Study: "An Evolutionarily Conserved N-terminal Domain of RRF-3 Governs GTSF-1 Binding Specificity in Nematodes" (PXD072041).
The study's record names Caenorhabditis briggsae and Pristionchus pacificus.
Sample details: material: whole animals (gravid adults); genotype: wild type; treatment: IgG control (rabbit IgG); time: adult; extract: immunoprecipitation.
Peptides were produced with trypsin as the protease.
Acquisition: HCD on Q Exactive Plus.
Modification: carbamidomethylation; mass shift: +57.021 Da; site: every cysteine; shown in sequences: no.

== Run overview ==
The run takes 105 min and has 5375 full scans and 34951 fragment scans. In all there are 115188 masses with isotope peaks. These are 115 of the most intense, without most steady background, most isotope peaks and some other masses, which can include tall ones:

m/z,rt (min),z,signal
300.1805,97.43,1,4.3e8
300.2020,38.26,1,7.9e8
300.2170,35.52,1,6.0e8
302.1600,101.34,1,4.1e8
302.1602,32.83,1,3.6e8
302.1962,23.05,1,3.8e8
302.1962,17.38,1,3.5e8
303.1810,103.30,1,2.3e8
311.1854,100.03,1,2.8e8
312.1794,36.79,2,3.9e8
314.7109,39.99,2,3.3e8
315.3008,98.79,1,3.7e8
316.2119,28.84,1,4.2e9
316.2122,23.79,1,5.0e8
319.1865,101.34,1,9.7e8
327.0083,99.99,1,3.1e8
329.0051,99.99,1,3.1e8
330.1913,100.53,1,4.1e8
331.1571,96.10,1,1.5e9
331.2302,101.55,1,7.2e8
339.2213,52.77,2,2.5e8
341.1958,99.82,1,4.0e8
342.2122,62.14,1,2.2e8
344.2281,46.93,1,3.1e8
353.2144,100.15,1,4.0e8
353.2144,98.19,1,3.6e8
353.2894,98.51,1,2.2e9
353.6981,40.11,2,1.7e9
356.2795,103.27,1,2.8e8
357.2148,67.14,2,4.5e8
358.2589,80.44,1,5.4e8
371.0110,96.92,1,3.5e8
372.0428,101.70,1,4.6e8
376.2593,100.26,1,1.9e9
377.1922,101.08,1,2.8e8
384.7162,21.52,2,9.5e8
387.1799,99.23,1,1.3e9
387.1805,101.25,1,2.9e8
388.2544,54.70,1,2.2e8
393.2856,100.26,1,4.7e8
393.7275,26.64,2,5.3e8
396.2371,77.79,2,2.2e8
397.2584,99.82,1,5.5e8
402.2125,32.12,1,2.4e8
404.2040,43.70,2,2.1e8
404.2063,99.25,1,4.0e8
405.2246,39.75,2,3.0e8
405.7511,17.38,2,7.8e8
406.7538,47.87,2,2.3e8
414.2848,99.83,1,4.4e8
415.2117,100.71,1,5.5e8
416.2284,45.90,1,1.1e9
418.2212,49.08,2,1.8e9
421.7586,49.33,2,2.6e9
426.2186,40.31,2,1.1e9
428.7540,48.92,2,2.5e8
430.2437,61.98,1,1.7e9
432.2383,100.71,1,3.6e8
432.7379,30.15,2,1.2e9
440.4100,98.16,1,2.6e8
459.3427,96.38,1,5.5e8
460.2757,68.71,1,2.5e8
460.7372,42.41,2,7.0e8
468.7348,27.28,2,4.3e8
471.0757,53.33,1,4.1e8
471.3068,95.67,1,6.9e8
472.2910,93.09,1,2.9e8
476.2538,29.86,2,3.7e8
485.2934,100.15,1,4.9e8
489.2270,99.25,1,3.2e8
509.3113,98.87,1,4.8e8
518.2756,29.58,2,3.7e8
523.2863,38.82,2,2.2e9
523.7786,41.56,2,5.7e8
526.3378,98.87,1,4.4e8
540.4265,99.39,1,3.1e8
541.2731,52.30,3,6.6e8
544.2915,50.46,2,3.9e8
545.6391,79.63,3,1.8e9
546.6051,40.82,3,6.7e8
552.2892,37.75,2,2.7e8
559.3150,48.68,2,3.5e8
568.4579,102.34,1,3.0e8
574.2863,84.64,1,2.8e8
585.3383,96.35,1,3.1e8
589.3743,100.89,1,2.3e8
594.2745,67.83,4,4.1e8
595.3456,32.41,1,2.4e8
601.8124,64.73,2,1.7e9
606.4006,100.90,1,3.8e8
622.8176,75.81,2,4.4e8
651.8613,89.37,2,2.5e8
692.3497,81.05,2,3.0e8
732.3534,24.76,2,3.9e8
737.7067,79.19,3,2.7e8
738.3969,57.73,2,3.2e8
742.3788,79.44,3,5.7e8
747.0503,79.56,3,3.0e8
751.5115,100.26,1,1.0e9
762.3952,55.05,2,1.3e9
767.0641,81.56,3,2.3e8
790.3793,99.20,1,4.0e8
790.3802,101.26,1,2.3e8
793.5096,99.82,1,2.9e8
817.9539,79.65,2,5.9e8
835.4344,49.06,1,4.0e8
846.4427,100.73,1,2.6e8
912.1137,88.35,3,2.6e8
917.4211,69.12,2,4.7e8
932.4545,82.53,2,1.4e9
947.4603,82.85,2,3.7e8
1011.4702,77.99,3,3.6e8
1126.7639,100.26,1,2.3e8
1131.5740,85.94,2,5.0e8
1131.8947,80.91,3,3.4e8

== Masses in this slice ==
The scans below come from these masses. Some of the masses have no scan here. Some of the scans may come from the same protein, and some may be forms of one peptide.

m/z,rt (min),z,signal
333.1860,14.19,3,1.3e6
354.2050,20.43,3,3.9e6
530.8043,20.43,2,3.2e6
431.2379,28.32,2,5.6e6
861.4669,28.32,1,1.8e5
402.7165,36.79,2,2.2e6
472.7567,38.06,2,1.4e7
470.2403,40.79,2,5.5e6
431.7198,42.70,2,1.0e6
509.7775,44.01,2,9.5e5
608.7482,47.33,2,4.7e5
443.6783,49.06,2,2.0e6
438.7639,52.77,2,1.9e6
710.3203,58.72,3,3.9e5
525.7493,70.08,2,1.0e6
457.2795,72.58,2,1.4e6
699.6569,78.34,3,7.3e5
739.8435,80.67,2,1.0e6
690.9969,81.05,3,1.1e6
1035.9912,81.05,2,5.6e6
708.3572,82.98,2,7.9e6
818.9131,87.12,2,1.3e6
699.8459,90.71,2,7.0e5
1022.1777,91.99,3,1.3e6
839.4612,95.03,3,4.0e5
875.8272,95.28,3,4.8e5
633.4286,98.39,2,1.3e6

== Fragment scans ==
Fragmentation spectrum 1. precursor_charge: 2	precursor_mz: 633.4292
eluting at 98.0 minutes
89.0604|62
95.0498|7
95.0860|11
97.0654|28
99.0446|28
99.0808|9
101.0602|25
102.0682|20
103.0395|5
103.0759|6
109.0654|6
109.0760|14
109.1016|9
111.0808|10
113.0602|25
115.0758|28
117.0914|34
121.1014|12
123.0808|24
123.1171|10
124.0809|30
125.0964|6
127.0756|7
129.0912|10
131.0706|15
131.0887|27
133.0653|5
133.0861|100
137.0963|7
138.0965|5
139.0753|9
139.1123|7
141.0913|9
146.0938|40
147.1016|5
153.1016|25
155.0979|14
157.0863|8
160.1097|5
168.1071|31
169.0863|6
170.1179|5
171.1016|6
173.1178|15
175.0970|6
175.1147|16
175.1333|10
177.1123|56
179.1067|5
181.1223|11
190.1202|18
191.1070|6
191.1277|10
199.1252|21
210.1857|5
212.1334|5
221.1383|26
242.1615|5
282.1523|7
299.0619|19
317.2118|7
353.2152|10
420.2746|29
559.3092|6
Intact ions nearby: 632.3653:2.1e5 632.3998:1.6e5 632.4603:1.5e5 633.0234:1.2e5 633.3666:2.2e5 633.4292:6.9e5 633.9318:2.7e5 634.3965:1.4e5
Proposed peptide: no peptide assigned

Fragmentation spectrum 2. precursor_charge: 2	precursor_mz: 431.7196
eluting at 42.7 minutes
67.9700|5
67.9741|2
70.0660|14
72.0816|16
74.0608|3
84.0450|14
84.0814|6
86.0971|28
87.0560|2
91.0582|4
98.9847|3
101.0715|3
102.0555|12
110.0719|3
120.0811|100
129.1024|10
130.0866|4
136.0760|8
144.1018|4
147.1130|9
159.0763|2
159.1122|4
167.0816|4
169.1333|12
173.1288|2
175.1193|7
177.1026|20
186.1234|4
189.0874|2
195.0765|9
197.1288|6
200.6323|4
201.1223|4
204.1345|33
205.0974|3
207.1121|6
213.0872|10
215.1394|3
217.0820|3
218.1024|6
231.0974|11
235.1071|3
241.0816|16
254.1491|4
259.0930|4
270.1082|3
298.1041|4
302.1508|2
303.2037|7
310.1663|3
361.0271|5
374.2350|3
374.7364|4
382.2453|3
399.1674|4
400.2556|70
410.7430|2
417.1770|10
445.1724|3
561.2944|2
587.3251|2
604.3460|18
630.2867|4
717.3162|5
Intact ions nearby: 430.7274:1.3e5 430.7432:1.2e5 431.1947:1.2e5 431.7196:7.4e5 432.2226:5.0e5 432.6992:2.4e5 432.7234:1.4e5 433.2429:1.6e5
Proposed peptide: EEGFPVGK, 99%
Protein: Uncharacterized protein (WBGene00105485, A0A454Y585, Pristionchus pacificus)
Fragment ions: 120.0811 imm F; 400.2556 y4+; 204.1345 y2+; 177.1026 GF-CO internal; 604.3460 y6+; 241.0816 b2-H2O+; 72.0816 imm V; 70.0660 imm P; 84.0450 imm E-H2O; 102.0555 a1+; 169.1333 PV-CO internal; 231.0974 a2+; 129.1024 y1-H2O+; 147.1130 y1+; 303.2037 y3+; 84.0814 imm K-NH3; 197.1288 PV internal; 298.1041 b3-H2O+; 200.6323 y4++; 130.0866 y1-NH3+; 254.1491 PVG internal; 259.0930 b2+; 186.1234 y2-H2O+; 382.2453 y4-H2O+; 445.1724 b4-H2O+; 205.0974 GF internal; 302.1508 GFP internal; 587.3251 y6-NH3+

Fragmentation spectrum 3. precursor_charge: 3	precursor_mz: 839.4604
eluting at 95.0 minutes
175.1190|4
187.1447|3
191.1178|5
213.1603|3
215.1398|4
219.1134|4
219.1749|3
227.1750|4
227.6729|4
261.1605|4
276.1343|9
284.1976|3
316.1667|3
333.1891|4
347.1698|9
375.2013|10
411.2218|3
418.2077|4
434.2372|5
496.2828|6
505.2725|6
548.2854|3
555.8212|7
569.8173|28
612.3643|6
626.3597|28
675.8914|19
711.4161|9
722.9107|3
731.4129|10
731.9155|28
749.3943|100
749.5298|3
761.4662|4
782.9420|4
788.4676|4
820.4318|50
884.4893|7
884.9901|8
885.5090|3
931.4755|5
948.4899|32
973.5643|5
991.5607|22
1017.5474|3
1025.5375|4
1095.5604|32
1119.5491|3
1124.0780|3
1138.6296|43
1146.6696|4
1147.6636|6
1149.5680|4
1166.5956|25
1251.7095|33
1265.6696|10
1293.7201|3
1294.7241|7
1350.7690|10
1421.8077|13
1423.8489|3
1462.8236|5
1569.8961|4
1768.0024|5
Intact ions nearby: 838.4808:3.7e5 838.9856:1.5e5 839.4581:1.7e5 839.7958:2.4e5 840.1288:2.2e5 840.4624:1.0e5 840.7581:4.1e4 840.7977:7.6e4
Proposed peptide: ALVLHGGLTEFIVAFQAPFATTGR, 99%
Protein: Sigma non-opioid intracellular receptor 1 (WBGene00112365, A0A2A6D3L6, Pristionchus pacificus)
Fragment ions: 749.3943 y7+; 820.4318 y8+; 1138.6296 b11+; 1251.7095 b12+; 948.4899 y9+; 1095.5604 y10+; 626.3597 b12++; 569.8173 b11++; 1166.5956 y11+; 991.5607 b10+; 675.8914 b13++; 1421.8077 b14+; 1265.6696 y12+; 375.2013 y7++; 1350.7690 b13+; 711.4161 b14++; 347.1698 AFQ internal; 276.1343 FQ internal; 884.9901 b17++ isotope; 884.4893 b17++; 505.2725 y5+; 496.2828 b10++; 931.4755 y9-NH3+; 434.2372 y4+; 191.1178 AF-CO internal; 1768.0024 b17+; 219.1134 AF internal; 175.1190 y1+; 418.2077 AFQA internal; 215.1398 LT internal; 261.1605 FI internal; 333.1891 y3+; 761.4662 b8+; 1149.5680 y11-NH3+; 316.1667 y3-NH3+; 284.1976 b3+; 548.2854 y10++; 213.1603 LV internal; 187.1447 LT-CO internal

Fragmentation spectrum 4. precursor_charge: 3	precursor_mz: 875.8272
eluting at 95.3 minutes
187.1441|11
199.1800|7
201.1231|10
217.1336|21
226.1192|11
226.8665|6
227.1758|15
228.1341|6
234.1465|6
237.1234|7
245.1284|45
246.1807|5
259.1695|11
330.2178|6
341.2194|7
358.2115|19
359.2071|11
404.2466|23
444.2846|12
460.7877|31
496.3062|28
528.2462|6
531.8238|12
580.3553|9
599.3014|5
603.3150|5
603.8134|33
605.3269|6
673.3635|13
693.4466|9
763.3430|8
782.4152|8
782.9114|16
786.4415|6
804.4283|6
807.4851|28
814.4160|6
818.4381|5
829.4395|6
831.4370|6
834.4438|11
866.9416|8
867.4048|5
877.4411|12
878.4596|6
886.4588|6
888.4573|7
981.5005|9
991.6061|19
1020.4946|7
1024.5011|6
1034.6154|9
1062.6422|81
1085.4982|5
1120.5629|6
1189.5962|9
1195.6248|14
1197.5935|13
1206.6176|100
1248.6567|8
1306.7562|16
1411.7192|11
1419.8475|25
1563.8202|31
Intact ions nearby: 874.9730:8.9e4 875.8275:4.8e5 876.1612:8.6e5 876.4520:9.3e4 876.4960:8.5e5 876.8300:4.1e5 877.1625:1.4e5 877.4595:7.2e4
Proposed peptide: NRPVLINLAAPFIPQFFNEPLSK, 99%
Protein: Adenosine kinase (WBGene00105279, A0A2A6BYW2, Pristionchus pacificus)
Fragment ions: 1206.6176 y10+; 1062.6422 b10+; 245.1284 PF internal; 603.8134 y10++; 460.7877 b8++; 1563.8202 y13+; 807.4851 b7+; 496.3062 b9++; 1419.8475 b13+; 404.2466 b7++; 217.1336 PF-CO internal; 358.2115 PFI internal; 991.6061 b9+; 1306.7562 b12+; 227.1758 LI internal; 531.8238 b10++; 444.2846 y4+; 226.1192 PQ internal; 834.4438 y7+; 201.1231 LS internal; 981.5005 y8+; 580.3553 b5+; 1189.5962 y10-NH3+; 693.4466 b6+; 782.4152 y13++; 763.3430 PQFFNE internal; 341.2194 LIN internal; 199.1800 LI-CO internal; 234.1465 y2+; 228.1341 IN internal

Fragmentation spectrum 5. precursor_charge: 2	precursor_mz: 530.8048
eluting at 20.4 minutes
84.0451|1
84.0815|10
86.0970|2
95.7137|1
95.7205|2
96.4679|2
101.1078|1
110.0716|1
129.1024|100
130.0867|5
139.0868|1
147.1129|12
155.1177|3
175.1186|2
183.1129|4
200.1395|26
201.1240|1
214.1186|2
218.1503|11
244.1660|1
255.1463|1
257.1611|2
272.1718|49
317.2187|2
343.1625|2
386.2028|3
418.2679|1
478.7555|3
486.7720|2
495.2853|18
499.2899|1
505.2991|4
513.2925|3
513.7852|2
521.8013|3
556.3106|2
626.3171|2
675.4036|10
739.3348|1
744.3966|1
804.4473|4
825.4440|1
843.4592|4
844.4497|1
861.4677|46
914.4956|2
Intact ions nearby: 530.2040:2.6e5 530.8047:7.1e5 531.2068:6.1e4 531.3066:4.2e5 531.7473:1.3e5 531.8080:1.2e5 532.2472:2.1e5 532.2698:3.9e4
Proposed peptide: AKGEGISTVAK, 99%
Protein: Sigma non-opioid intracellular receptor 1 (WBGene00112365, A0A2A6D3L6, Pristionchus pacificus)
Fragment ions: 129.1024 y1-H2O+; 861.4677 y9+; 200.1395 b2+; 495.2853 y10++; 147.1129 y1+; 218.1503 y2+; 675.4036 y7+; 84.0815 imm K-NH3; 130.0867 y1-NH3+; 804.4473 y8+; 843.4592 b9+; 183.1129 b2-NH3+; 505.2991 y5+; 521.8013 precursor-H2O++; 386.2028 b4+; 86.0970 imm L/I; 317.2187 y3+; 257.1611 b3+; 626.3171 b7-NH3+; 486.7720 y10-NH3++; 556.3106 b6+; 914.4956 b10+; 101.1078 imm K; 418.2679 y4+; 825.4440 b9-H2O+; 844.4497 y9-NH3+; 84.0451 imm E-H2O; 201.1240 y2-NH3+; 744.3966 b8+

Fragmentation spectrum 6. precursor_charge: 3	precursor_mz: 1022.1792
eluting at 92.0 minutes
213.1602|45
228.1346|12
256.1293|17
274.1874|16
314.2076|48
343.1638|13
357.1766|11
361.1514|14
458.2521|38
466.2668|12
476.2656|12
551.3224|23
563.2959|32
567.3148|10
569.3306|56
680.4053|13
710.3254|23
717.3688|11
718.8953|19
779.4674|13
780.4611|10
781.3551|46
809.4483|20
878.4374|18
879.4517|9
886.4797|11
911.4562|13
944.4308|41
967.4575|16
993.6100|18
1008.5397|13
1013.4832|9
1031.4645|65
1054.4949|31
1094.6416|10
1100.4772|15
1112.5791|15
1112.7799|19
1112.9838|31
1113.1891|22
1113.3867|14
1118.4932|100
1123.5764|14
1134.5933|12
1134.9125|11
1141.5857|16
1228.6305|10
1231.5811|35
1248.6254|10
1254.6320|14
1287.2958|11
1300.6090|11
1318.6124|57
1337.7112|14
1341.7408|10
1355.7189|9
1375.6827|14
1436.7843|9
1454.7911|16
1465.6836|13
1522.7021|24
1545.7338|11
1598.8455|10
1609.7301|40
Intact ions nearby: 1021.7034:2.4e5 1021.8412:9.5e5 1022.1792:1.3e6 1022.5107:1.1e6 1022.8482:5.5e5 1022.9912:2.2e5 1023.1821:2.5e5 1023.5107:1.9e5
Proposed peptide: LVTPTPGLTLTCTVSGFSLSSYDM(ox)GWVR picked at isotope +3, 60%; LVTPTPGLTLTCTVSGFSLSSYDMGW(ox)VR picked at isotope +3, 15%
Fragment ions (best match): 314.2076 b3+; 213.1602 b2+; 1454.7911 b14+; 274.1874 y2+; 1337.7112 b13-H2O+; 779.4674 b8+; 1598.8455 b16+; 1094.6416 b11+; 1355.7189 b13+; 1436.7843 b14-H2O+

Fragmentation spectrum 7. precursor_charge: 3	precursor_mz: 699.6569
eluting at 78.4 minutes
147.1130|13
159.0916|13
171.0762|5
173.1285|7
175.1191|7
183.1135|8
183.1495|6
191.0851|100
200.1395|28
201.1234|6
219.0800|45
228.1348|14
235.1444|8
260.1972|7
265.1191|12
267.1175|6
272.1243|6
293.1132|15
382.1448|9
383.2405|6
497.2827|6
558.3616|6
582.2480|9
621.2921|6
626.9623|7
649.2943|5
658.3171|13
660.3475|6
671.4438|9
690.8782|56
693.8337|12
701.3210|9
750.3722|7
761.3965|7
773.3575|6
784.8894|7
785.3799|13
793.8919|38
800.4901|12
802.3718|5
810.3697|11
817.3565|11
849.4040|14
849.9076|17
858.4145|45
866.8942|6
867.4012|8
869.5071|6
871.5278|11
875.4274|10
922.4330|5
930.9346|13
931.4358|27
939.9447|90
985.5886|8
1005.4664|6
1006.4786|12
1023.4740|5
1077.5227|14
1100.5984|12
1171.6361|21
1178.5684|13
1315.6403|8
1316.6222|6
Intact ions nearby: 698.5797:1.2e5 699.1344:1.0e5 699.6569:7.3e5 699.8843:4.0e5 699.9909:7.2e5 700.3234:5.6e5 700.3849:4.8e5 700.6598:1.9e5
Proposed peptide: SMYESLAHTAMNTYNHVK, 99%
Protein: Sigma non-opioid intracellular receptor 1 (WBGene00112365, A0A2A6D3L6, Pristionchus pacificus)
Fragment ions: 191.0851 a2+; 939.9447 y16++; 858.4145 y15++; 219.0800 b2+; 793.8919 y14++; 931.4358 y16-NH3++; 849.9076 y15-NH3++; 293.1132 YE internal; 849.4040 y15-H2O++; 1077.5227 y9+; 930.9346 y16-H2O++; 147.1130 y1+; 658.3171 y11++; 1178.5684 y10+; 785.3799 y14-NH3++; 693.8337 y12++; 265.1191 TY internal; 1006.4786 y8+; 382.1448 b3+; 183.1135 SL-H2O internal; 761.3965 y6+; 784.8894 y14-H2O++; 626.9623 y16+++; 750.3722 y13++; 173.1285 SL-CO internal; 383.2405 y3+; 1005.4664 y17++; 660.3475 y5+; 201.1234 SL internal; 497.2827 y4+

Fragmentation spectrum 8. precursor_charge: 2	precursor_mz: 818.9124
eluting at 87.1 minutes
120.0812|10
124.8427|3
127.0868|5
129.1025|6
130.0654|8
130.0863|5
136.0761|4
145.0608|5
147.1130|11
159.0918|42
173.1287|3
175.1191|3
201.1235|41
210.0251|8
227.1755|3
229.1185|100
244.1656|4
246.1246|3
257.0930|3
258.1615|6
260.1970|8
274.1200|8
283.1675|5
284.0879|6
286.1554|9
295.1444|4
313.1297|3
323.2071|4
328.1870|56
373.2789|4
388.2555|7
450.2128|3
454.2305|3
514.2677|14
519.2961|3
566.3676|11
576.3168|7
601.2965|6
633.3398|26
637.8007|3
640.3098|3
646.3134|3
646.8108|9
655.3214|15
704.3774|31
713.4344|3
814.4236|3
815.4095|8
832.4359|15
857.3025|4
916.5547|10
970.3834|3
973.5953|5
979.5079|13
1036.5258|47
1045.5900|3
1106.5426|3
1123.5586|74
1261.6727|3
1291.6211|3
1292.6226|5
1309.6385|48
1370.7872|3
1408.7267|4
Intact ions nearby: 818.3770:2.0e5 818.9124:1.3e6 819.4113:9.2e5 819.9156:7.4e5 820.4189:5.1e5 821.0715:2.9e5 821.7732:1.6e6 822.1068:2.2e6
Proposed peptide: DLVWSGFQAGGMQLK, 99%
Protein: Sigma non-opioid intracellular receptor 1 (WBGene00112365, A0A2A6D3L6, Pristionchus pacificus)
Fragment ions: 229.1185 b2+; 1123.5586 y11+; 328.1870 b3+; 1309.6385 y12+; 1036.5258 y10+; 159.0918 imm W; 201.1235 a2+; 704.3774 y7+; 633.3398 y6+; 655.3214 y12++; 832.4359 y8+; 514.2677 b4+; 979.5079 y9+; 147.1130 y1+; 120.0812 imm F; 286.1554 VW internal; 646.8108 y12-NH3++; 260.1970 y2+; 815.4095 y8-NH3+; 274.1200 WS internal; 576.3168 y5+; 388.2555 y3+; 258.1615 VW-CO internal; 129.1025 y1-H2O+; 601.2965 b5+; 145.0608 SG internal; 130.0863 y1-NH3+; 1292.6226 y12-NH3+; 646.3134 y12-H2O++; 246.1246 WS-CO internal; 519.2961 y4+; 640.3098 b6-H2O+; 1291.6211 y12-H2O+

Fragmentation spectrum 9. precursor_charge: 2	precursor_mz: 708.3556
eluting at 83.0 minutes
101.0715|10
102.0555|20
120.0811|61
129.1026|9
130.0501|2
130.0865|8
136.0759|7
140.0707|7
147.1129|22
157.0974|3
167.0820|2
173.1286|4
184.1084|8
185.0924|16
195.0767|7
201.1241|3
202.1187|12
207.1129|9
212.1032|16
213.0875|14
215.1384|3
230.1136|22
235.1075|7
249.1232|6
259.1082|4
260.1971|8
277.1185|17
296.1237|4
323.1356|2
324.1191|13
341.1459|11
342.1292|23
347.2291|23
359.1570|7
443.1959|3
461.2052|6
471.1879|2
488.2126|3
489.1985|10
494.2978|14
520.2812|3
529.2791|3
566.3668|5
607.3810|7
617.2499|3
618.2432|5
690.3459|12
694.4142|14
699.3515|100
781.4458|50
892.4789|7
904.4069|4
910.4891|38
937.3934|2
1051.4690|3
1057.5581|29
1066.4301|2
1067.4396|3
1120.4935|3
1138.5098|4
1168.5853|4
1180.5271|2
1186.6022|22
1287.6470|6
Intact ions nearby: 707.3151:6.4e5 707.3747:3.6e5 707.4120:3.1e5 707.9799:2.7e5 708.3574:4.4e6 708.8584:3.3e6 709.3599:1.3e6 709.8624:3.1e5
Proposed peptide: QTEFESSLFSIK, 99%
Protein: Sigma non-opioid intracellular receptor 1 (WBGene00112365, A0A2A6D3L6, Pristionchus pacificus)
Fragment ions: 699.3515 precursor-H2O++; 120.0811 imm F; 781.4458 y7+; 910.4891 y8+; 1057.5581 y9+; 347.2291 y3+; 342.1292 b3-NH3+; 1186.6022 y10+; 230.1136 b2+; 147.1129 y1+; 102.0555 imm E; 277.1185 EF internal; 212.1032 b2-H2O+; 694.4142 y6+; 213.0875 b2-NH3+; 494.2978 y4+; 202.1187 a2+; 341.1459 b3-H2O+; 101.0715 a1+; 489.1985 b4-NH3+; 207.1129 FS-CO internal; 129.1026 y1-H2O+; 260.1971 y2+; 130.0865 y1-NH3+; 235.1075 FS internal; 359.1570 b3+; 892.4789 y8-H2O+; 607.3810 y5+; 249.1232 EF-CO internal; 1287.6470 y11+; 618.2432 b5-NH3+; 1168.5853 y10-H2O+; 904.4069 b8-H2O+; 1138.5098 b10-H2O+; 173.1286 SL-CO internal; 259.1082 EF-H2O internal; 201.1241 SL internal; 488.2126 b4-H2O+; 529.2791 y9++; 1051.4690 b9-H2O+; 520.2812 y9-H2O++

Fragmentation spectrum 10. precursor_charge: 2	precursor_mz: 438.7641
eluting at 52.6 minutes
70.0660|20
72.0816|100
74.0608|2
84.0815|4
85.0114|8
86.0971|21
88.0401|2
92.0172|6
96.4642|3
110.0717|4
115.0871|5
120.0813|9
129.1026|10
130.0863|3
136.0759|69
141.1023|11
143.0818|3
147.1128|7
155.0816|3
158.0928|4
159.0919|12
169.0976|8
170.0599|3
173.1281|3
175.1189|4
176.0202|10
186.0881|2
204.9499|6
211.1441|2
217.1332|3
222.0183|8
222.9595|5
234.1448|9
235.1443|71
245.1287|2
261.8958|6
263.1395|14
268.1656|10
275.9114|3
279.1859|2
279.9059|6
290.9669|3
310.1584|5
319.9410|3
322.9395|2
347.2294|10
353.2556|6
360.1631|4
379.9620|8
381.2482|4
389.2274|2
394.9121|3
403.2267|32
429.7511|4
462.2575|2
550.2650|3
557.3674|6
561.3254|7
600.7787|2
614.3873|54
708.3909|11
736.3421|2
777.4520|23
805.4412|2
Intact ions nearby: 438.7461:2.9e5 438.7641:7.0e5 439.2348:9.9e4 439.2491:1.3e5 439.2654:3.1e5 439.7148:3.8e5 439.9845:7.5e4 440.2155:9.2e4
Proposed peptide: VYGPLISK, 99%
Protein: Sigma non-opioid intracellular receptor 1 (WBGene00112365, A0A2A6D3L6, Pristionchus pacificus)
Fragment ions: 72.0816 imm V; 235.1443 a2+; 136.0759 imm Y; 614.3873 y6+; 777.4520 y7+; 86.0971 imm L/I; 70.0660 imm P; 263.1395 b2+; 347.2294 y3+; 268.1656 GPL internal; 129.1026 y1-H2O+; 234.1448 y2+; 147.1128 y1+; 557.3674 y5+; 381.2482 GPLI internal; 84.0815 imm K-NH3; 155.0816 GP internal; 130.0863 y1-NH3+; 279.1859 y5++; 211.1441 PL internal; 245.1287 b2-H2O+; 389.2274 y7++

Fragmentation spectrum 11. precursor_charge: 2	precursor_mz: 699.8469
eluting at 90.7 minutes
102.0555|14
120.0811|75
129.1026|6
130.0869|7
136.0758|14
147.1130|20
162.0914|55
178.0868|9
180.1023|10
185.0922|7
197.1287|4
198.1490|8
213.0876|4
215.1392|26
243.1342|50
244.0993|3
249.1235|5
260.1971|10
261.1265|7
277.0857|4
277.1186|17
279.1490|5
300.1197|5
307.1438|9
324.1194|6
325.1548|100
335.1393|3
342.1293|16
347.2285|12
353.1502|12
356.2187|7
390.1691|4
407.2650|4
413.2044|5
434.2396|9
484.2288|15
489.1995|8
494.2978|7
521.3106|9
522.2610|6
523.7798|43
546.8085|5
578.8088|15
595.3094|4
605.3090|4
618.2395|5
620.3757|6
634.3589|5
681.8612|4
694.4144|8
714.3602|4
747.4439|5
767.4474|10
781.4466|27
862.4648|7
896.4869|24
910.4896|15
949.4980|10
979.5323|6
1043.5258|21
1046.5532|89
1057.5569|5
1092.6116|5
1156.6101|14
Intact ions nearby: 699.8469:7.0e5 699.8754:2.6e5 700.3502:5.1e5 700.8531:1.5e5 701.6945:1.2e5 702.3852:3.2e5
Compared with scan 9, the neutral mass is about 17.02 Da lighter. Recurring here: that scan's y1+, y2+, y3+, y4+, y6+, y7+, y8+ and y9+.
Proposed peptide: (pyro)-QTEFESSLFSIK, 99%
Protein: Sigma non-opioid intracellular receptor 1 (WBGene00112365, A0A2A6D3L6, Pristionchus pacificus)
Fragment ions: 120.0811 imm F; 781.4466 y7+; 147.1130 y1+; 342.1293 b3+; 910.4896 y8+; 102.0555 imm E; 347.2285 y3+; 260.1971 y2+; 694.4144 y6+; 489.1995 b4+; 494.2978 y4+; 185.0922 a2+; 130.0869 y1-NH3+; 129.1026 y1-H2O+; 324.1194 b3-H2O+; 1057.5569 y9+; 618.2395 b5+; 213.0876 b2+

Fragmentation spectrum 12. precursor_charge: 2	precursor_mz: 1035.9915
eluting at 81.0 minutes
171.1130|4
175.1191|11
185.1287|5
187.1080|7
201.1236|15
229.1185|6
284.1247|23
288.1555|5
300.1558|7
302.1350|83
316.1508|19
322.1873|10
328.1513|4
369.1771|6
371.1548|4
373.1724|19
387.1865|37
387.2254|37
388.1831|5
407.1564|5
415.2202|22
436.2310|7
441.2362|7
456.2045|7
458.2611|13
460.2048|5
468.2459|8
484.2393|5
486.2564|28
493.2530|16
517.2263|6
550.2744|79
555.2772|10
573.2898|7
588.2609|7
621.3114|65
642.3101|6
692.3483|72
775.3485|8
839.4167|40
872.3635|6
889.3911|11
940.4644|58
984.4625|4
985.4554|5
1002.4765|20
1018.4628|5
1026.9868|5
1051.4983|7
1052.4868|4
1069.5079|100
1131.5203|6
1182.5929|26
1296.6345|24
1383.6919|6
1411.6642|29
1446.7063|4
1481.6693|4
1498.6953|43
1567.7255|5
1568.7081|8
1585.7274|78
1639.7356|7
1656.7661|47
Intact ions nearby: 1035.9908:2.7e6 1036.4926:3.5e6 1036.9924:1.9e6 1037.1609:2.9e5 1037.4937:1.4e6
Proposed peptide: VSDIASSDNIETFAAGGNFR, 99%
Protein: Sigma non-opioid intracellular receptor 1 (WBGene00112365, A0A2A6D3L6, Pristionchus pacificus)
Fragment ions: 1069.5079 y10+; 302.1350 b3+; 550.2744 y5+; 1585.7274 y15+; 692.3483 y7+; 621.3114 y6+; 940.4644 y9+; 1656.7661 y16+; 1498.6953 y14+; 839.4167 y8+; 387.2254 a4+; 387.1865 SDIA internal; 1411.6642 y13+; 486.2564 b5+; 1182.5929 y11+; 1296.6345 y12+; 284.1247 b3-H2O+; 415.2202 b4+; 1002.4765 b10+; 316.1508 SDI internal; 493.2530 y4+; 201.1236 DI-CO internal; 458.2611 a5+; 889.3911 b9+; 175.1191 y1+; 322.1873 y2+; 555.2772 b6-H2O+; 468.2459 b5-H2O+; 1568.7081 y15-NH3+; 775.3485 b8+; 573.2898 b6+; 436.2310 y3+; 300.1558 DIA internal; 1639.7356 y16-NH3+; 1051.4983 y10-H2O+; 187.1080 b2+; 229.1185 DI internal; 642.3101 b7-H2O+; 872.3635 b9-NH3+; 1131.5203 b11+; 985.4554 b10-NH3+; 1567.7255 y15-H2O+; 185.1287 IA internal; 1026.9868 precursor-H2O++; 1052.4868 y10-NH3+; 984.4625 b10-H2O+; 1481.6693 y14-NH3+

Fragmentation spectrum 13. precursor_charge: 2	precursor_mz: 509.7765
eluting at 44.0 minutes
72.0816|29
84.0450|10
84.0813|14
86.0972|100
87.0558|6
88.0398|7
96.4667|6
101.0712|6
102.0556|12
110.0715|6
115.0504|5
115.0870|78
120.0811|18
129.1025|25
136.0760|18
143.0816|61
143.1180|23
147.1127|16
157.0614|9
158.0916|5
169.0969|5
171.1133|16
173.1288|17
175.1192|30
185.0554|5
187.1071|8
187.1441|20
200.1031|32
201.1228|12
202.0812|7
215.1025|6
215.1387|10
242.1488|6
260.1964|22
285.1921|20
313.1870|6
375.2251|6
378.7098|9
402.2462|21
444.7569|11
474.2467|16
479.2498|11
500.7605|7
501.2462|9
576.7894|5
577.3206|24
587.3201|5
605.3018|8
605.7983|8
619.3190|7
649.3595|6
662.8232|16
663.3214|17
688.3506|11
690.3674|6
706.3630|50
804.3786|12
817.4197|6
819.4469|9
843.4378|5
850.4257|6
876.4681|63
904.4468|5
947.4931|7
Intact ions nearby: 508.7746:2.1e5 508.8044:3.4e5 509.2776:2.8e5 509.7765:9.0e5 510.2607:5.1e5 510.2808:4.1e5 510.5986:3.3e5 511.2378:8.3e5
Proposed peptide: AAGLETTDLK, 99%
Protein: Adenosine kinase (WBGene00105279, A0A2A6BYW2, Pristionchus pacificus)
Fragment ions: 86.0972 imm L/I; 115.0870 a2+; 876.4681 y8+; 143.0816 b2+; 706.3630 y6+; 200.1031 b3+; 129.1025 y1-H2O+; 577.3206 y5+; 143.1180 GL-CO internal; 260.1964 y2+; 285.1921 a4+; 147.1127 y1+; 171.1133 GL internal; 84.0813 imm K-NH3; 102.0556 imm E; 688.3506 y6-H2O+; 84.0450 imm E-H2O; 819.4469 y7+; 88.0398 imm D; 242.1488 AGL internal; 313.1870 b4+; 375.2251 y3+

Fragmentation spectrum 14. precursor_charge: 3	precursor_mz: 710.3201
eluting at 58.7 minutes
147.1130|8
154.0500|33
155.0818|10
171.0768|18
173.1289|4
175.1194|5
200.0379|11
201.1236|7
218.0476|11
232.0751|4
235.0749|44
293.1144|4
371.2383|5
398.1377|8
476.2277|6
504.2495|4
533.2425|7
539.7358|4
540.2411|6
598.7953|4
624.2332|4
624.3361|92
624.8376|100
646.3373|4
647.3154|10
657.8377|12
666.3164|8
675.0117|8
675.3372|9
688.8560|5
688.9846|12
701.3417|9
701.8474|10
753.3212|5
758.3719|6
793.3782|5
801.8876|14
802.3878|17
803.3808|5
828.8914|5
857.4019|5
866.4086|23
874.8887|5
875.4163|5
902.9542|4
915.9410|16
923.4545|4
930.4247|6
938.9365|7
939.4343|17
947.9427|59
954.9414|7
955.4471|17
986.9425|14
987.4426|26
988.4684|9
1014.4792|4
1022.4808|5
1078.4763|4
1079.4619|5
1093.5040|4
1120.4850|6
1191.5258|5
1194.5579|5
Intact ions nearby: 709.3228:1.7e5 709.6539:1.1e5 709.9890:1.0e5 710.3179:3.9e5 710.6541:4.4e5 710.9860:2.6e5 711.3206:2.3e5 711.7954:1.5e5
Proposed peptide: SM(ox)YESLAHTAM(ox)NTYNHVK, 99%
Protein: Sigma non-opioid intracellular receptor 1 (WBGene00112365, A0A2A6D3L6, Pristionchus pacificus)
Fragment ions: 947.9427 y16++; 235.0749 b2+; 866.4086 y15++; 171.0768 b2-CH4SO+; 802.3878 y14++ isotope; 939.4343 y16-NH3++; 915.9410 y16-CH4SO++; 801.8876 y14++; 688.9846 precursor-CH4SO+++; 666.3164 y11++; 398.1377 b3+; 147.1130 y1+; 938.9365 y16-H2O++; 758.3719 y13++; 857.4019 y15-H2O++; 1022.4808 y8+; 793.3782 y14-NH3++; 1194.5579 y10+; 1093.5040 y9+

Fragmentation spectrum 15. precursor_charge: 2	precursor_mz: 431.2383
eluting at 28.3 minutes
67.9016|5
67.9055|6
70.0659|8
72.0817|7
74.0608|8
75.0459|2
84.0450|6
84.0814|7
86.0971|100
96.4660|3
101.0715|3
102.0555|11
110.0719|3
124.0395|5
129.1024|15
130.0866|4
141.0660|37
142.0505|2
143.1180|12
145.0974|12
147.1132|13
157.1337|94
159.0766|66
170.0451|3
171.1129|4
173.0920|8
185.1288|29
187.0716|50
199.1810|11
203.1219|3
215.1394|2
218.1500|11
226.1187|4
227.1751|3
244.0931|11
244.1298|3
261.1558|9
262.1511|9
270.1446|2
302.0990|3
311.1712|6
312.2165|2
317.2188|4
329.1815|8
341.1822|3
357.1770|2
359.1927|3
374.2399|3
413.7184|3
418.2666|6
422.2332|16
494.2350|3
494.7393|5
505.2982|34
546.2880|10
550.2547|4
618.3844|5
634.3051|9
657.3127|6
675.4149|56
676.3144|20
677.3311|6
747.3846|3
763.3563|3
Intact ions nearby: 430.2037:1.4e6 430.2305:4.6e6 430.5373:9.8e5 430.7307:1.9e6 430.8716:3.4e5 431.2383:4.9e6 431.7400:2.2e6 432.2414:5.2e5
Compared with scan 5, the neutral mass is about 199.13 Da lighter. The peaks in common include that scan's y1+, y2+, y3+, y4+ and y5+. Shifted by that mass: that scan's b4+ to 187.0716 (b2+ here), b6+ to 357.1770 (b4+ here).
Proposed peptide: GEGISTVAK, 99%
Protein: Sigma non-opioid intracellular receptor 1 (WBGene00112365, A0A2A6D3L6, Pristionchus pacificus)
Fragment ions: 86.0971 imm L/I; 159.0766 a2+; 187.0716 b2+; 505.2982 y5+; 422.2332 precursor-H2O++; 129.1024 y1-H2O+; 147.1132 y1+; 143.1180 GI-CO internal; 102.0555 imm E; 244.0931 b3+; 218.1500 y2+; 329.1815 a4+; 74.0608 imm T; 72.0817 imm V; 84.0814 imm K-NH3; 418.2666 y4+; 84.0450 imm E-H2O; 618.3844 y6+; 317.2188 y3+; 130.0866 y1-NH3+; 171.1129 GI internal; 359.1927 GIST internal; 357.1770 b4+

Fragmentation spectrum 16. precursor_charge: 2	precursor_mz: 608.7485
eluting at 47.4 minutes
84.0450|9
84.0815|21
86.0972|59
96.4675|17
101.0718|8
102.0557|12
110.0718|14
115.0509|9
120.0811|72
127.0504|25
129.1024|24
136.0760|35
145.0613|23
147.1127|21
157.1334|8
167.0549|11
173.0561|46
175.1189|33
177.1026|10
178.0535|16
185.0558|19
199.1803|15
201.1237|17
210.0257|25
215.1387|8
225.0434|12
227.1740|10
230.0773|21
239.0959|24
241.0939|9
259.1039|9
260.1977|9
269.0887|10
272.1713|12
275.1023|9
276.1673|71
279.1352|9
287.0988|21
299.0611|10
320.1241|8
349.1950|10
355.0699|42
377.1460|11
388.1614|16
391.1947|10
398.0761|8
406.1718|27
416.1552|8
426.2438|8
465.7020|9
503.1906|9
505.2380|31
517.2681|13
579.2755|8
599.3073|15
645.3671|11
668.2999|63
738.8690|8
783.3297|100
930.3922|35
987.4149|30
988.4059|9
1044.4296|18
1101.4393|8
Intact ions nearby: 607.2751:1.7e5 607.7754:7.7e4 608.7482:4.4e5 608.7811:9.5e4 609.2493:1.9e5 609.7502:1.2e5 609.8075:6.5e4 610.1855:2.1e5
Proposed peptide: N(deam)GGGFDYNDTR, 98%
Protein: Uncharacterized protein (WBGene00112622, A0A2A6BNH3, Pristionchus pacificus)
Fragment ions: 783.3297 y6+; 120.0811 imm F; 276.1673 y2+; 668.2999 y5+; 173.0561 b2+; 930.3922 y7+; 136.0760 imm Y; 175.1189 y1+; 505.2380 y4+; 987.4149 y8+; 145.0613 a2+; 230.0773 b3+; 287.0988 b4+; 1044.4296 y9+; 377.1460 GGFD internal; 269.0887 b4-H2O+; 391.1947 y3+; 259.1039 a4+; 115.0509 GG internal; 465.7020 y7++; 416.1552 b5-H2O+; 320.1241 GFD internal

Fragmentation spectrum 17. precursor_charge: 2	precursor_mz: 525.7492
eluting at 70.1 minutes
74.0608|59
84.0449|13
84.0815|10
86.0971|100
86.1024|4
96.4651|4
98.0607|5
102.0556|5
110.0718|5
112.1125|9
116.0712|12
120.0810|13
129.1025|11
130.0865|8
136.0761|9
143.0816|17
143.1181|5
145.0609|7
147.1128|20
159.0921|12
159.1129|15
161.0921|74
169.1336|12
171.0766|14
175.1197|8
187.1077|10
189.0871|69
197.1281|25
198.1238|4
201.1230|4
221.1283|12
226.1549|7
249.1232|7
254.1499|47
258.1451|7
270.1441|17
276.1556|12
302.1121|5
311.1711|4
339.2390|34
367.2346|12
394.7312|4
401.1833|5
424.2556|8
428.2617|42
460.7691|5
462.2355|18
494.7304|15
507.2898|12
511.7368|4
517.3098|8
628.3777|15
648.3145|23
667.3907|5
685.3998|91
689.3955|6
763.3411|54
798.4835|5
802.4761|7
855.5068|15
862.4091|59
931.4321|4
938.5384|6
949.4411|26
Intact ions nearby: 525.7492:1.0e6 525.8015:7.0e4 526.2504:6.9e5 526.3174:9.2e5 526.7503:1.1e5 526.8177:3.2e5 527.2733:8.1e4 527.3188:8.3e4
Proposed peptide: TSVDWWEK, 99%
Protein: Uncharacterized protein (WBGene00112622, A0A2A6BNH3, Pristionchus pacificus)
Fragment ions: 161.0921 a2+; 189.0871 b2+; 862.4091 y6+; 74.0608 a1+; 763.3411 y5+; 949.4411 y7+; 648.3145 y4+; 147.1128 y1+; 462.2355 y3+; 270.1441 b3-H2O+; 159.1129 SV-CO internal; 171.0766 b2-H2O+; 84.0449 imm E-H2O; 159.0921 imm W; 276.1556 y2+; 129.1025 y1-H2O+; 187.1077 SV internal; 84.0815 imm K-NH3; 130.0865 y1-NH3+; 258.1451 y2-H2O+; 401.1833 VDW internal; 302.1121 DW internal; 102.0556 imm E; 931.4321 y7-H2O+

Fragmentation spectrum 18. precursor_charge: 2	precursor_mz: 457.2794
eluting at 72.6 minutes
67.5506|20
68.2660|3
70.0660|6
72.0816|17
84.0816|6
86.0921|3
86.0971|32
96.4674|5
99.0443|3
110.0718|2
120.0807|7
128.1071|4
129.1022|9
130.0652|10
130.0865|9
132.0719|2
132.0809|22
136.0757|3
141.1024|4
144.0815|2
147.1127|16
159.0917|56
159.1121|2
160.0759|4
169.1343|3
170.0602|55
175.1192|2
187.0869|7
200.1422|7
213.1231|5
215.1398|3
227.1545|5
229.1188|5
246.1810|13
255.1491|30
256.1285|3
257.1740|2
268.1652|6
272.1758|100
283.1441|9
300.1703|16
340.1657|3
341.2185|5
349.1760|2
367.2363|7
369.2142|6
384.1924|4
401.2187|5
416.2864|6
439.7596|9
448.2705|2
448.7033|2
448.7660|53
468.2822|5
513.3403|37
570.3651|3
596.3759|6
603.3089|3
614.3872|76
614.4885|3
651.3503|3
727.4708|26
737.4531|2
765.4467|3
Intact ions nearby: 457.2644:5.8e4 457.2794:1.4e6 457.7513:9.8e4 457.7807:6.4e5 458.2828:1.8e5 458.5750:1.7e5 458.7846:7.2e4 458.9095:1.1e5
Proposed peptide: WITPGIVK, 99%
Protein: Uncharacterized protein (WBGene00112622, A0A2A6BNH3, Pristionchus pacificus)
Fragment ions: 272.1758 a2+; 614.3872 y6+; 159.0917 imm W; 448.7660 precursor-NH3++; 513.3403 y5+; 86.0971 imm L/I; 727.4708 y7+; 72.0816 imm V; 147.1127 y1+; 300.1703 b2+; 246.1810 y2+; 129.1022 y1-H2O+; 130.0865 y1-NH3+; 367.2363 PGIV internal; 369.2142 ITPG internal; 84.0816 imm K-NH3; 596.3759 y6-H2O+; 70.0660 imm P; 268.1652 PGI internal; 416.2864 y4+; 401.2187 b3+; 256.1285 TPG internal; 215.1398 IT internal; 448.2705 precursor-H2O++; 257.1740 y5++

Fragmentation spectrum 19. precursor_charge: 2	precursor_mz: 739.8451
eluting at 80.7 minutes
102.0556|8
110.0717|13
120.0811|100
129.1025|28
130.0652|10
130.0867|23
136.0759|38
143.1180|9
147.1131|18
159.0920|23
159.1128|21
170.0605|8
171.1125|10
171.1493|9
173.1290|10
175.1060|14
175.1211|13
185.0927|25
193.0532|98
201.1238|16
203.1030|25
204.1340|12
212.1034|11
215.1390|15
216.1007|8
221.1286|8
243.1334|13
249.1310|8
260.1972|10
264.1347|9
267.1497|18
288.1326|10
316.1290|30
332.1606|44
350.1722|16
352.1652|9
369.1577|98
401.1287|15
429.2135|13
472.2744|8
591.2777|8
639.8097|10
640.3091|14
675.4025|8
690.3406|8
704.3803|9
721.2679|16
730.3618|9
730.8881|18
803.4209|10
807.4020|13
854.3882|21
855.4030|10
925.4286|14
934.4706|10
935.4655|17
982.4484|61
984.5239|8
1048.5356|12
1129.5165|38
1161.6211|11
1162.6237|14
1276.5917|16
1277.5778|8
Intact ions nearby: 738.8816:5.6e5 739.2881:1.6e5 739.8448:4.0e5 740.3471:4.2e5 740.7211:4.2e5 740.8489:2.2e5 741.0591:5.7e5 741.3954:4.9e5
Proposed peptide: TTFFGAIGDDSYGK, 99%
Protein: Adenosine kinase (WBGene00105279, A0A2A6BYW2, Pristionchus pacificus)
Fragment ions: 120.0811 imm F; 982.4484 y10+; 332.1606 b3-H2O+; 136.0759 imm Y; 1129.5165 y11+; 129.1025 y1-H2O+; 203.1030 b2+; 185.0927 b2-H2O+; 130.0867 y1-NH3+; 854.3882 y8+; 147.1131 y1+; 350.1722 b3+; 1276.5917 y12+; 925.4286 y9+; 175.1060 a2+; 204.1340 y2+; 352.1652 FFG internal

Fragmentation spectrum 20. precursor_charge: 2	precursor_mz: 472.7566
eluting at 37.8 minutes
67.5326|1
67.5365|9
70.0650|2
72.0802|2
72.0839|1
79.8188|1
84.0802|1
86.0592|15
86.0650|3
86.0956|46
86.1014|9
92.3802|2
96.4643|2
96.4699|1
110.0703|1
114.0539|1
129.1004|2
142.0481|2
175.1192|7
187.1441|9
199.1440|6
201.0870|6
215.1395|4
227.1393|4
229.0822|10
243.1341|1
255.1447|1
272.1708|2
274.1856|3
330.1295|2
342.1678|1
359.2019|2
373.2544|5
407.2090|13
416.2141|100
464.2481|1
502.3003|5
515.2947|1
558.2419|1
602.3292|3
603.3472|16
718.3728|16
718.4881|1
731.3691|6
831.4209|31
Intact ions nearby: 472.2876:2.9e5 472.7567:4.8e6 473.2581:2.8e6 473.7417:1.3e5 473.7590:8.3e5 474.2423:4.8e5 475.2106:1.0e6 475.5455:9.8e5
Proposed peptide: no confident match

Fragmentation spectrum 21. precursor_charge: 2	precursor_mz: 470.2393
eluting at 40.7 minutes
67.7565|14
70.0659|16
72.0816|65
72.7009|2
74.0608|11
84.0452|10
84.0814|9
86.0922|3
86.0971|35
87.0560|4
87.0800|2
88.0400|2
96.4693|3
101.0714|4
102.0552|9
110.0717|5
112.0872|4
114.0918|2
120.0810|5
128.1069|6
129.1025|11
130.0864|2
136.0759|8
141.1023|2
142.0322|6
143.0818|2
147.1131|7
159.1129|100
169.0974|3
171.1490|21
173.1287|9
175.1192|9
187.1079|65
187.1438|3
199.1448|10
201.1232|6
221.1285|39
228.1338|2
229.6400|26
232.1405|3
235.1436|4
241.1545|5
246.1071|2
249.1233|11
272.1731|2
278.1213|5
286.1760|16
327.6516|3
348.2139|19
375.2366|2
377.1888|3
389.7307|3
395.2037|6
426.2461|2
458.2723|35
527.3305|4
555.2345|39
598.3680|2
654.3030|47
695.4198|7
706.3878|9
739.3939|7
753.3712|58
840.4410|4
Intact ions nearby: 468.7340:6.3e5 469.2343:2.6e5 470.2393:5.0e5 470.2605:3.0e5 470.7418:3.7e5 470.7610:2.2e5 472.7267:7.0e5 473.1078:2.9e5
Proposed peptide: SVVVCYGR, 99%
Protein: Sigma non-opioid intracellular receptor 1 (WBGene00112365, A0A2A6D3L6, Pristionchus pacificus)
Fragment ions: 159.1129 a2+; 72.0816 imm V; 187.1079 b2+; 753.3712 y6+; 654.3030 y5+; 555.2345 y4+; 171.1490 VV-CO internal; 286.1760 b3+; 199.1448 VV internal; 175.1192 y1+; 136.0759 imm Y; 395.2037 y3+; 278.1213 y4++; 112.0872 imm R-NH3; 377.1888 y6++; 327.6516 y5++; 169.0974 b2-H2O+; 232.1405 y2+

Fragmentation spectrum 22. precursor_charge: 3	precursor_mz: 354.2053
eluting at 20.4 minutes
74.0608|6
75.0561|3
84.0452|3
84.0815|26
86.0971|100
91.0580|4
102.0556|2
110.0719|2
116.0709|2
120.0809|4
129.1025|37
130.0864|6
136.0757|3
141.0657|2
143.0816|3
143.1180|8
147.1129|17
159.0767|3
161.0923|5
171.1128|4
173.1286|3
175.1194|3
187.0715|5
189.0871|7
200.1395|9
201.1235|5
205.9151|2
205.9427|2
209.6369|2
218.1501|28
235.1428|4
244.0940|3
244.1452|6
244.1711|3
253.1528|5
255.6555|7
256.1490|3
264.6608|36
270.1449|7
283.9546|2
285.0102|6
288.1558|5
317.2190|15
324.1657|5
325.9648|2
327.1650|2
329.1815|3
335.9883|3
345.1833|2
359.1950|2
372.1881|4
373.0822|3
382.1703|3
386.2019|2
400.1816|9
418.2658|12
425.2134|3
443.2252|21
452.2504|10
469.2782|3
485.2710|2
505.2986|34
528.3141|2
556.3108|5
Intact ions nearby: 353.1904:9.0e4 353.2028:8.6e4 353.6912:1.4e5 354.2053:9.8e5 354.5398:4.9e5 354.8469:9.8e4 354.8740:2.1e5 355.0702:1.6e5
Same neutral mass as scan 5, in a different charge state and at about the same time. Shared peaks include that scan's b2+, b4+, b6+, y1+, y2+, y3+, y4+ and y5+.
Proposed peptide: AKGEGISTVAK, 99%
Protein: Sigma non-opioid intracellular receptor 1 (WBGene00112365, A0A2A6D3L6, Pristionchus pacificus)
Fragment ions: 86.0971 imm L/I; 129.1025 y1-H2O+; 505.2986 y5+; 218.1501 y2+; 84.0815 imm K-NH3; 443.2252 b5+; 147.1129 y1+; 317.2190 y3+; 418.2658 y4+; 200.1395 b2+; 143.1180 GI-CO internal; 189.0871 ST internal; 270.1449 b6-NH3++; 244.1452 y5-H2O++; 74.0608 y1++; 130.0864 y1-NH3+; 288.1558 STV internal; 253.1528 y5++; 556.3108 b6+; 161.0923 ST-CO internal; 201.1235 y2-NH3+; 187.0715 GE internal; 372.1881 KGEG internal; 120.0809 b3-H2O++; 171.1128 GI internal; 425.2134 b5-H2O+; 244.0940 GEG internal; 159.0767 GE-CO internal; 84.0452 imm E-H2O; 359.1950 GIST internal; 209.6369 y4++; 102.0556 imm E; 528.3141 a6+; 386.2019 b4+

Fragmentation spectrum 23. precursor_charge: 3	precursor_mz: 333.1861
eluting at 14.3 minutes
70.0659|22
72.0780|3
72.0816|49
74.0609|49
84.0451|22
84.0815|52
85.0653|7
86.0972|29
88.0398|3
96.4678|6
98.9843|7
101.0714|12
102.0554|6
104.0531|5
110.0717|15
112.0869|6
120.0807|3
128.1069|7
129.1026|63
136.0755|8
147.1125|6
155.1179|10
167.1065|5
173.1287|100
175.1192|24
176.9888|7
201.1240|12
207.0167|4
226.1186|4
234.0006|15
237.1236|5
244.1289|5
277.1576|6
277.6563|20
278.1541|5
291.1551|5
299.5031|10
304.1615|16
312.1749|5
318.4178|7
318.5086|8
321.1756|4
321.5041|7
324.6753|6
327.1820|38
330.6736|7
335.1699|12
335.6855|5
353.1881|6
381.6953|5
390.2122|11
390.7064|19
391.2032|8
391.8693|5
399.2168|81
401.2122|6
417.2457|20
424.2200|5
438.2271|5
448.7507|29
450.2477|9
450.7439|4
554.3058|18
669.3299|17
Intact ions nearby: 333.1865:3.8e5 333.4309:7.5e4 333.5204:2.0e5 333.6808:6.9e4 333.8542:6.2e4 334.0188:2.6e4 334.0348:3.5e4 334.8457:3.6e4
Proposed peptide: no peptide assigned

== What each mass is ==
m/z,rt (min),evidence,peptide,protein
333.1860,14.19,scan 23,unknown,-
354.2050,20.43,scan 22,AKGEGISTVAK,Sigma non-opioid intracellular receptor 1 (A0A2A6D3L6)
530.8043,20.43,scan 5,AKGEGISTVAK,Sigma non-opioid intracellular receptor 1 (A0A2A6D3L6)
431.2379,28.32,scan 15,GEGISTVAK,Sigma non-opioid intracellular receptor 1 (A0A2A6D3L6)
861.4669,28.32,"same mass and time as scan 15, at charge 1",GEGISTVAK,Sigma non-opioid intracellular receptor 1 (A0A2A6D3L6)
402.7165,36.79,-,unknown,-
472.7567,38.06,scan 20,unknown,-
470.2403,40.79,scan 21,SVVVCYGR,Sigma non-opioid intracellular receptor 1 (A0A2A6D3L6)
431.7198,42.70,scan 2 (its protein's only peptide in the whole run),EEGFPVGK,Uncharacterized protein (A0A454Y585) (rests on one peptide)
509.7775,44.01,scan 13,AAGLETTDLK,Adenosine kinase (A0A2A6BYW2)
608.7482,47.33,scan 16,N(deam)GGGFDYNDTR,Uncharacterized protein (A0A2A6BNH3)
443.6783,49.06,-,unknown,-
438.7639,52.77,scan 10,VYGPLISK,Sigma non-opioid intracellular receptor 1 (A0A2A6D3L6)
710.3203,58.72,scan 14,SM(ox)YESLAHTAM(ox)NTYNHVK,Sigma non-opioid intracellular receptor 1 (A0A2A6D3L6)
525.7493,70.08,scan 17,TSVDWWEK,Uncharacterized protein (A0A2A6BNH3)
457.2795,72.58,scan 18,WITPGIVK,Uncharacterized protein (A0A2A6BNH3)
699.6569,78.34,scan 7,SMYESLAHTAMNTYNHVK,Sigma non-opioid intracellular receptor 1 (A0A2A6D3L6)
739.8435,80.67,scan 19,TTFFGAIGDDSYGK,Adenosine kinase (A0A2A6BYW2)
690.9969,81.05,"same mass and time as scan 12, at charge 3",VSDIASSDNIETFAAGGNFR,Sigma non-opioid intracellular receptor 1 (A0A2A6D3L6)
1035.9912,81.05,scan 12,VSDIASSDNIETFAAGGNFR,Sigma non-opioid intracellular receptor 1 (A0A2A6D3L6)
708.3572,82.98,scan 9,QTEFESSLFSIK,Sigma non-opioid intracellular receptor 1 (A0A2A6D3L6)
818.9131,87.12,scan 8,DLVWSGFQAGGMQLK,Sigma non-opioid intracellular receptor 1 (A0A2A6D3L6)
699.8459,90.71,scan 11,(pyro)-QTEFESSLFSIK,Sigma non-opioid intracellular receptor 1 (A0A2A6D3L6)
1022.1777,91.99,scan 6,LVTPTPGLTLTCTVSGFSLSSYDM(ox)GWVR picked at isotope +3 (uncertain),-
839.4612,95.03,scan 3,ALVLHGGLTEFIVAFQAPFATTGR,Sigma non-opioid intracellular receptor 1 (A0A2A6D3L6)
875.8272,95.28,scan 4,NRPVLINLAAPFIPQFFNEPLSK,Adenosine kinase (A0A2A6BYW2)
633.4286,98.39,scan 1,unknown,-

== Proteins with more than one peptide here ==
- Scans 3, 5, 7, 8, 9, 10, 11, 12, 14, 15, 21 and 22: 9 peptides of Sigma non-opioid intracellular receptor 1 (WBGene00112365, A0A2A6D3L6, Pristionchus pacificus). These scans cover residues 45-55, 63-109, 129-160, 163-170 and 203-220 of its 234 residues.
- Scans 4, 13 and 19: 3 peptides of Adenosine kinase (WBGene00105279, A0A2A6BYW2, Pristionchus pacificus). These scans cover residues 84-97, 189-211 and 232-241 of its 344 residues.
- Scans 16, 17 and 18: 3 peptides of Uncharacterized protein (WBGene00112622, A0A2A6BNH3, Pristionchus pacificus). These scans cover residues 55-62, 68-75 and 98-108 of its 192 residues.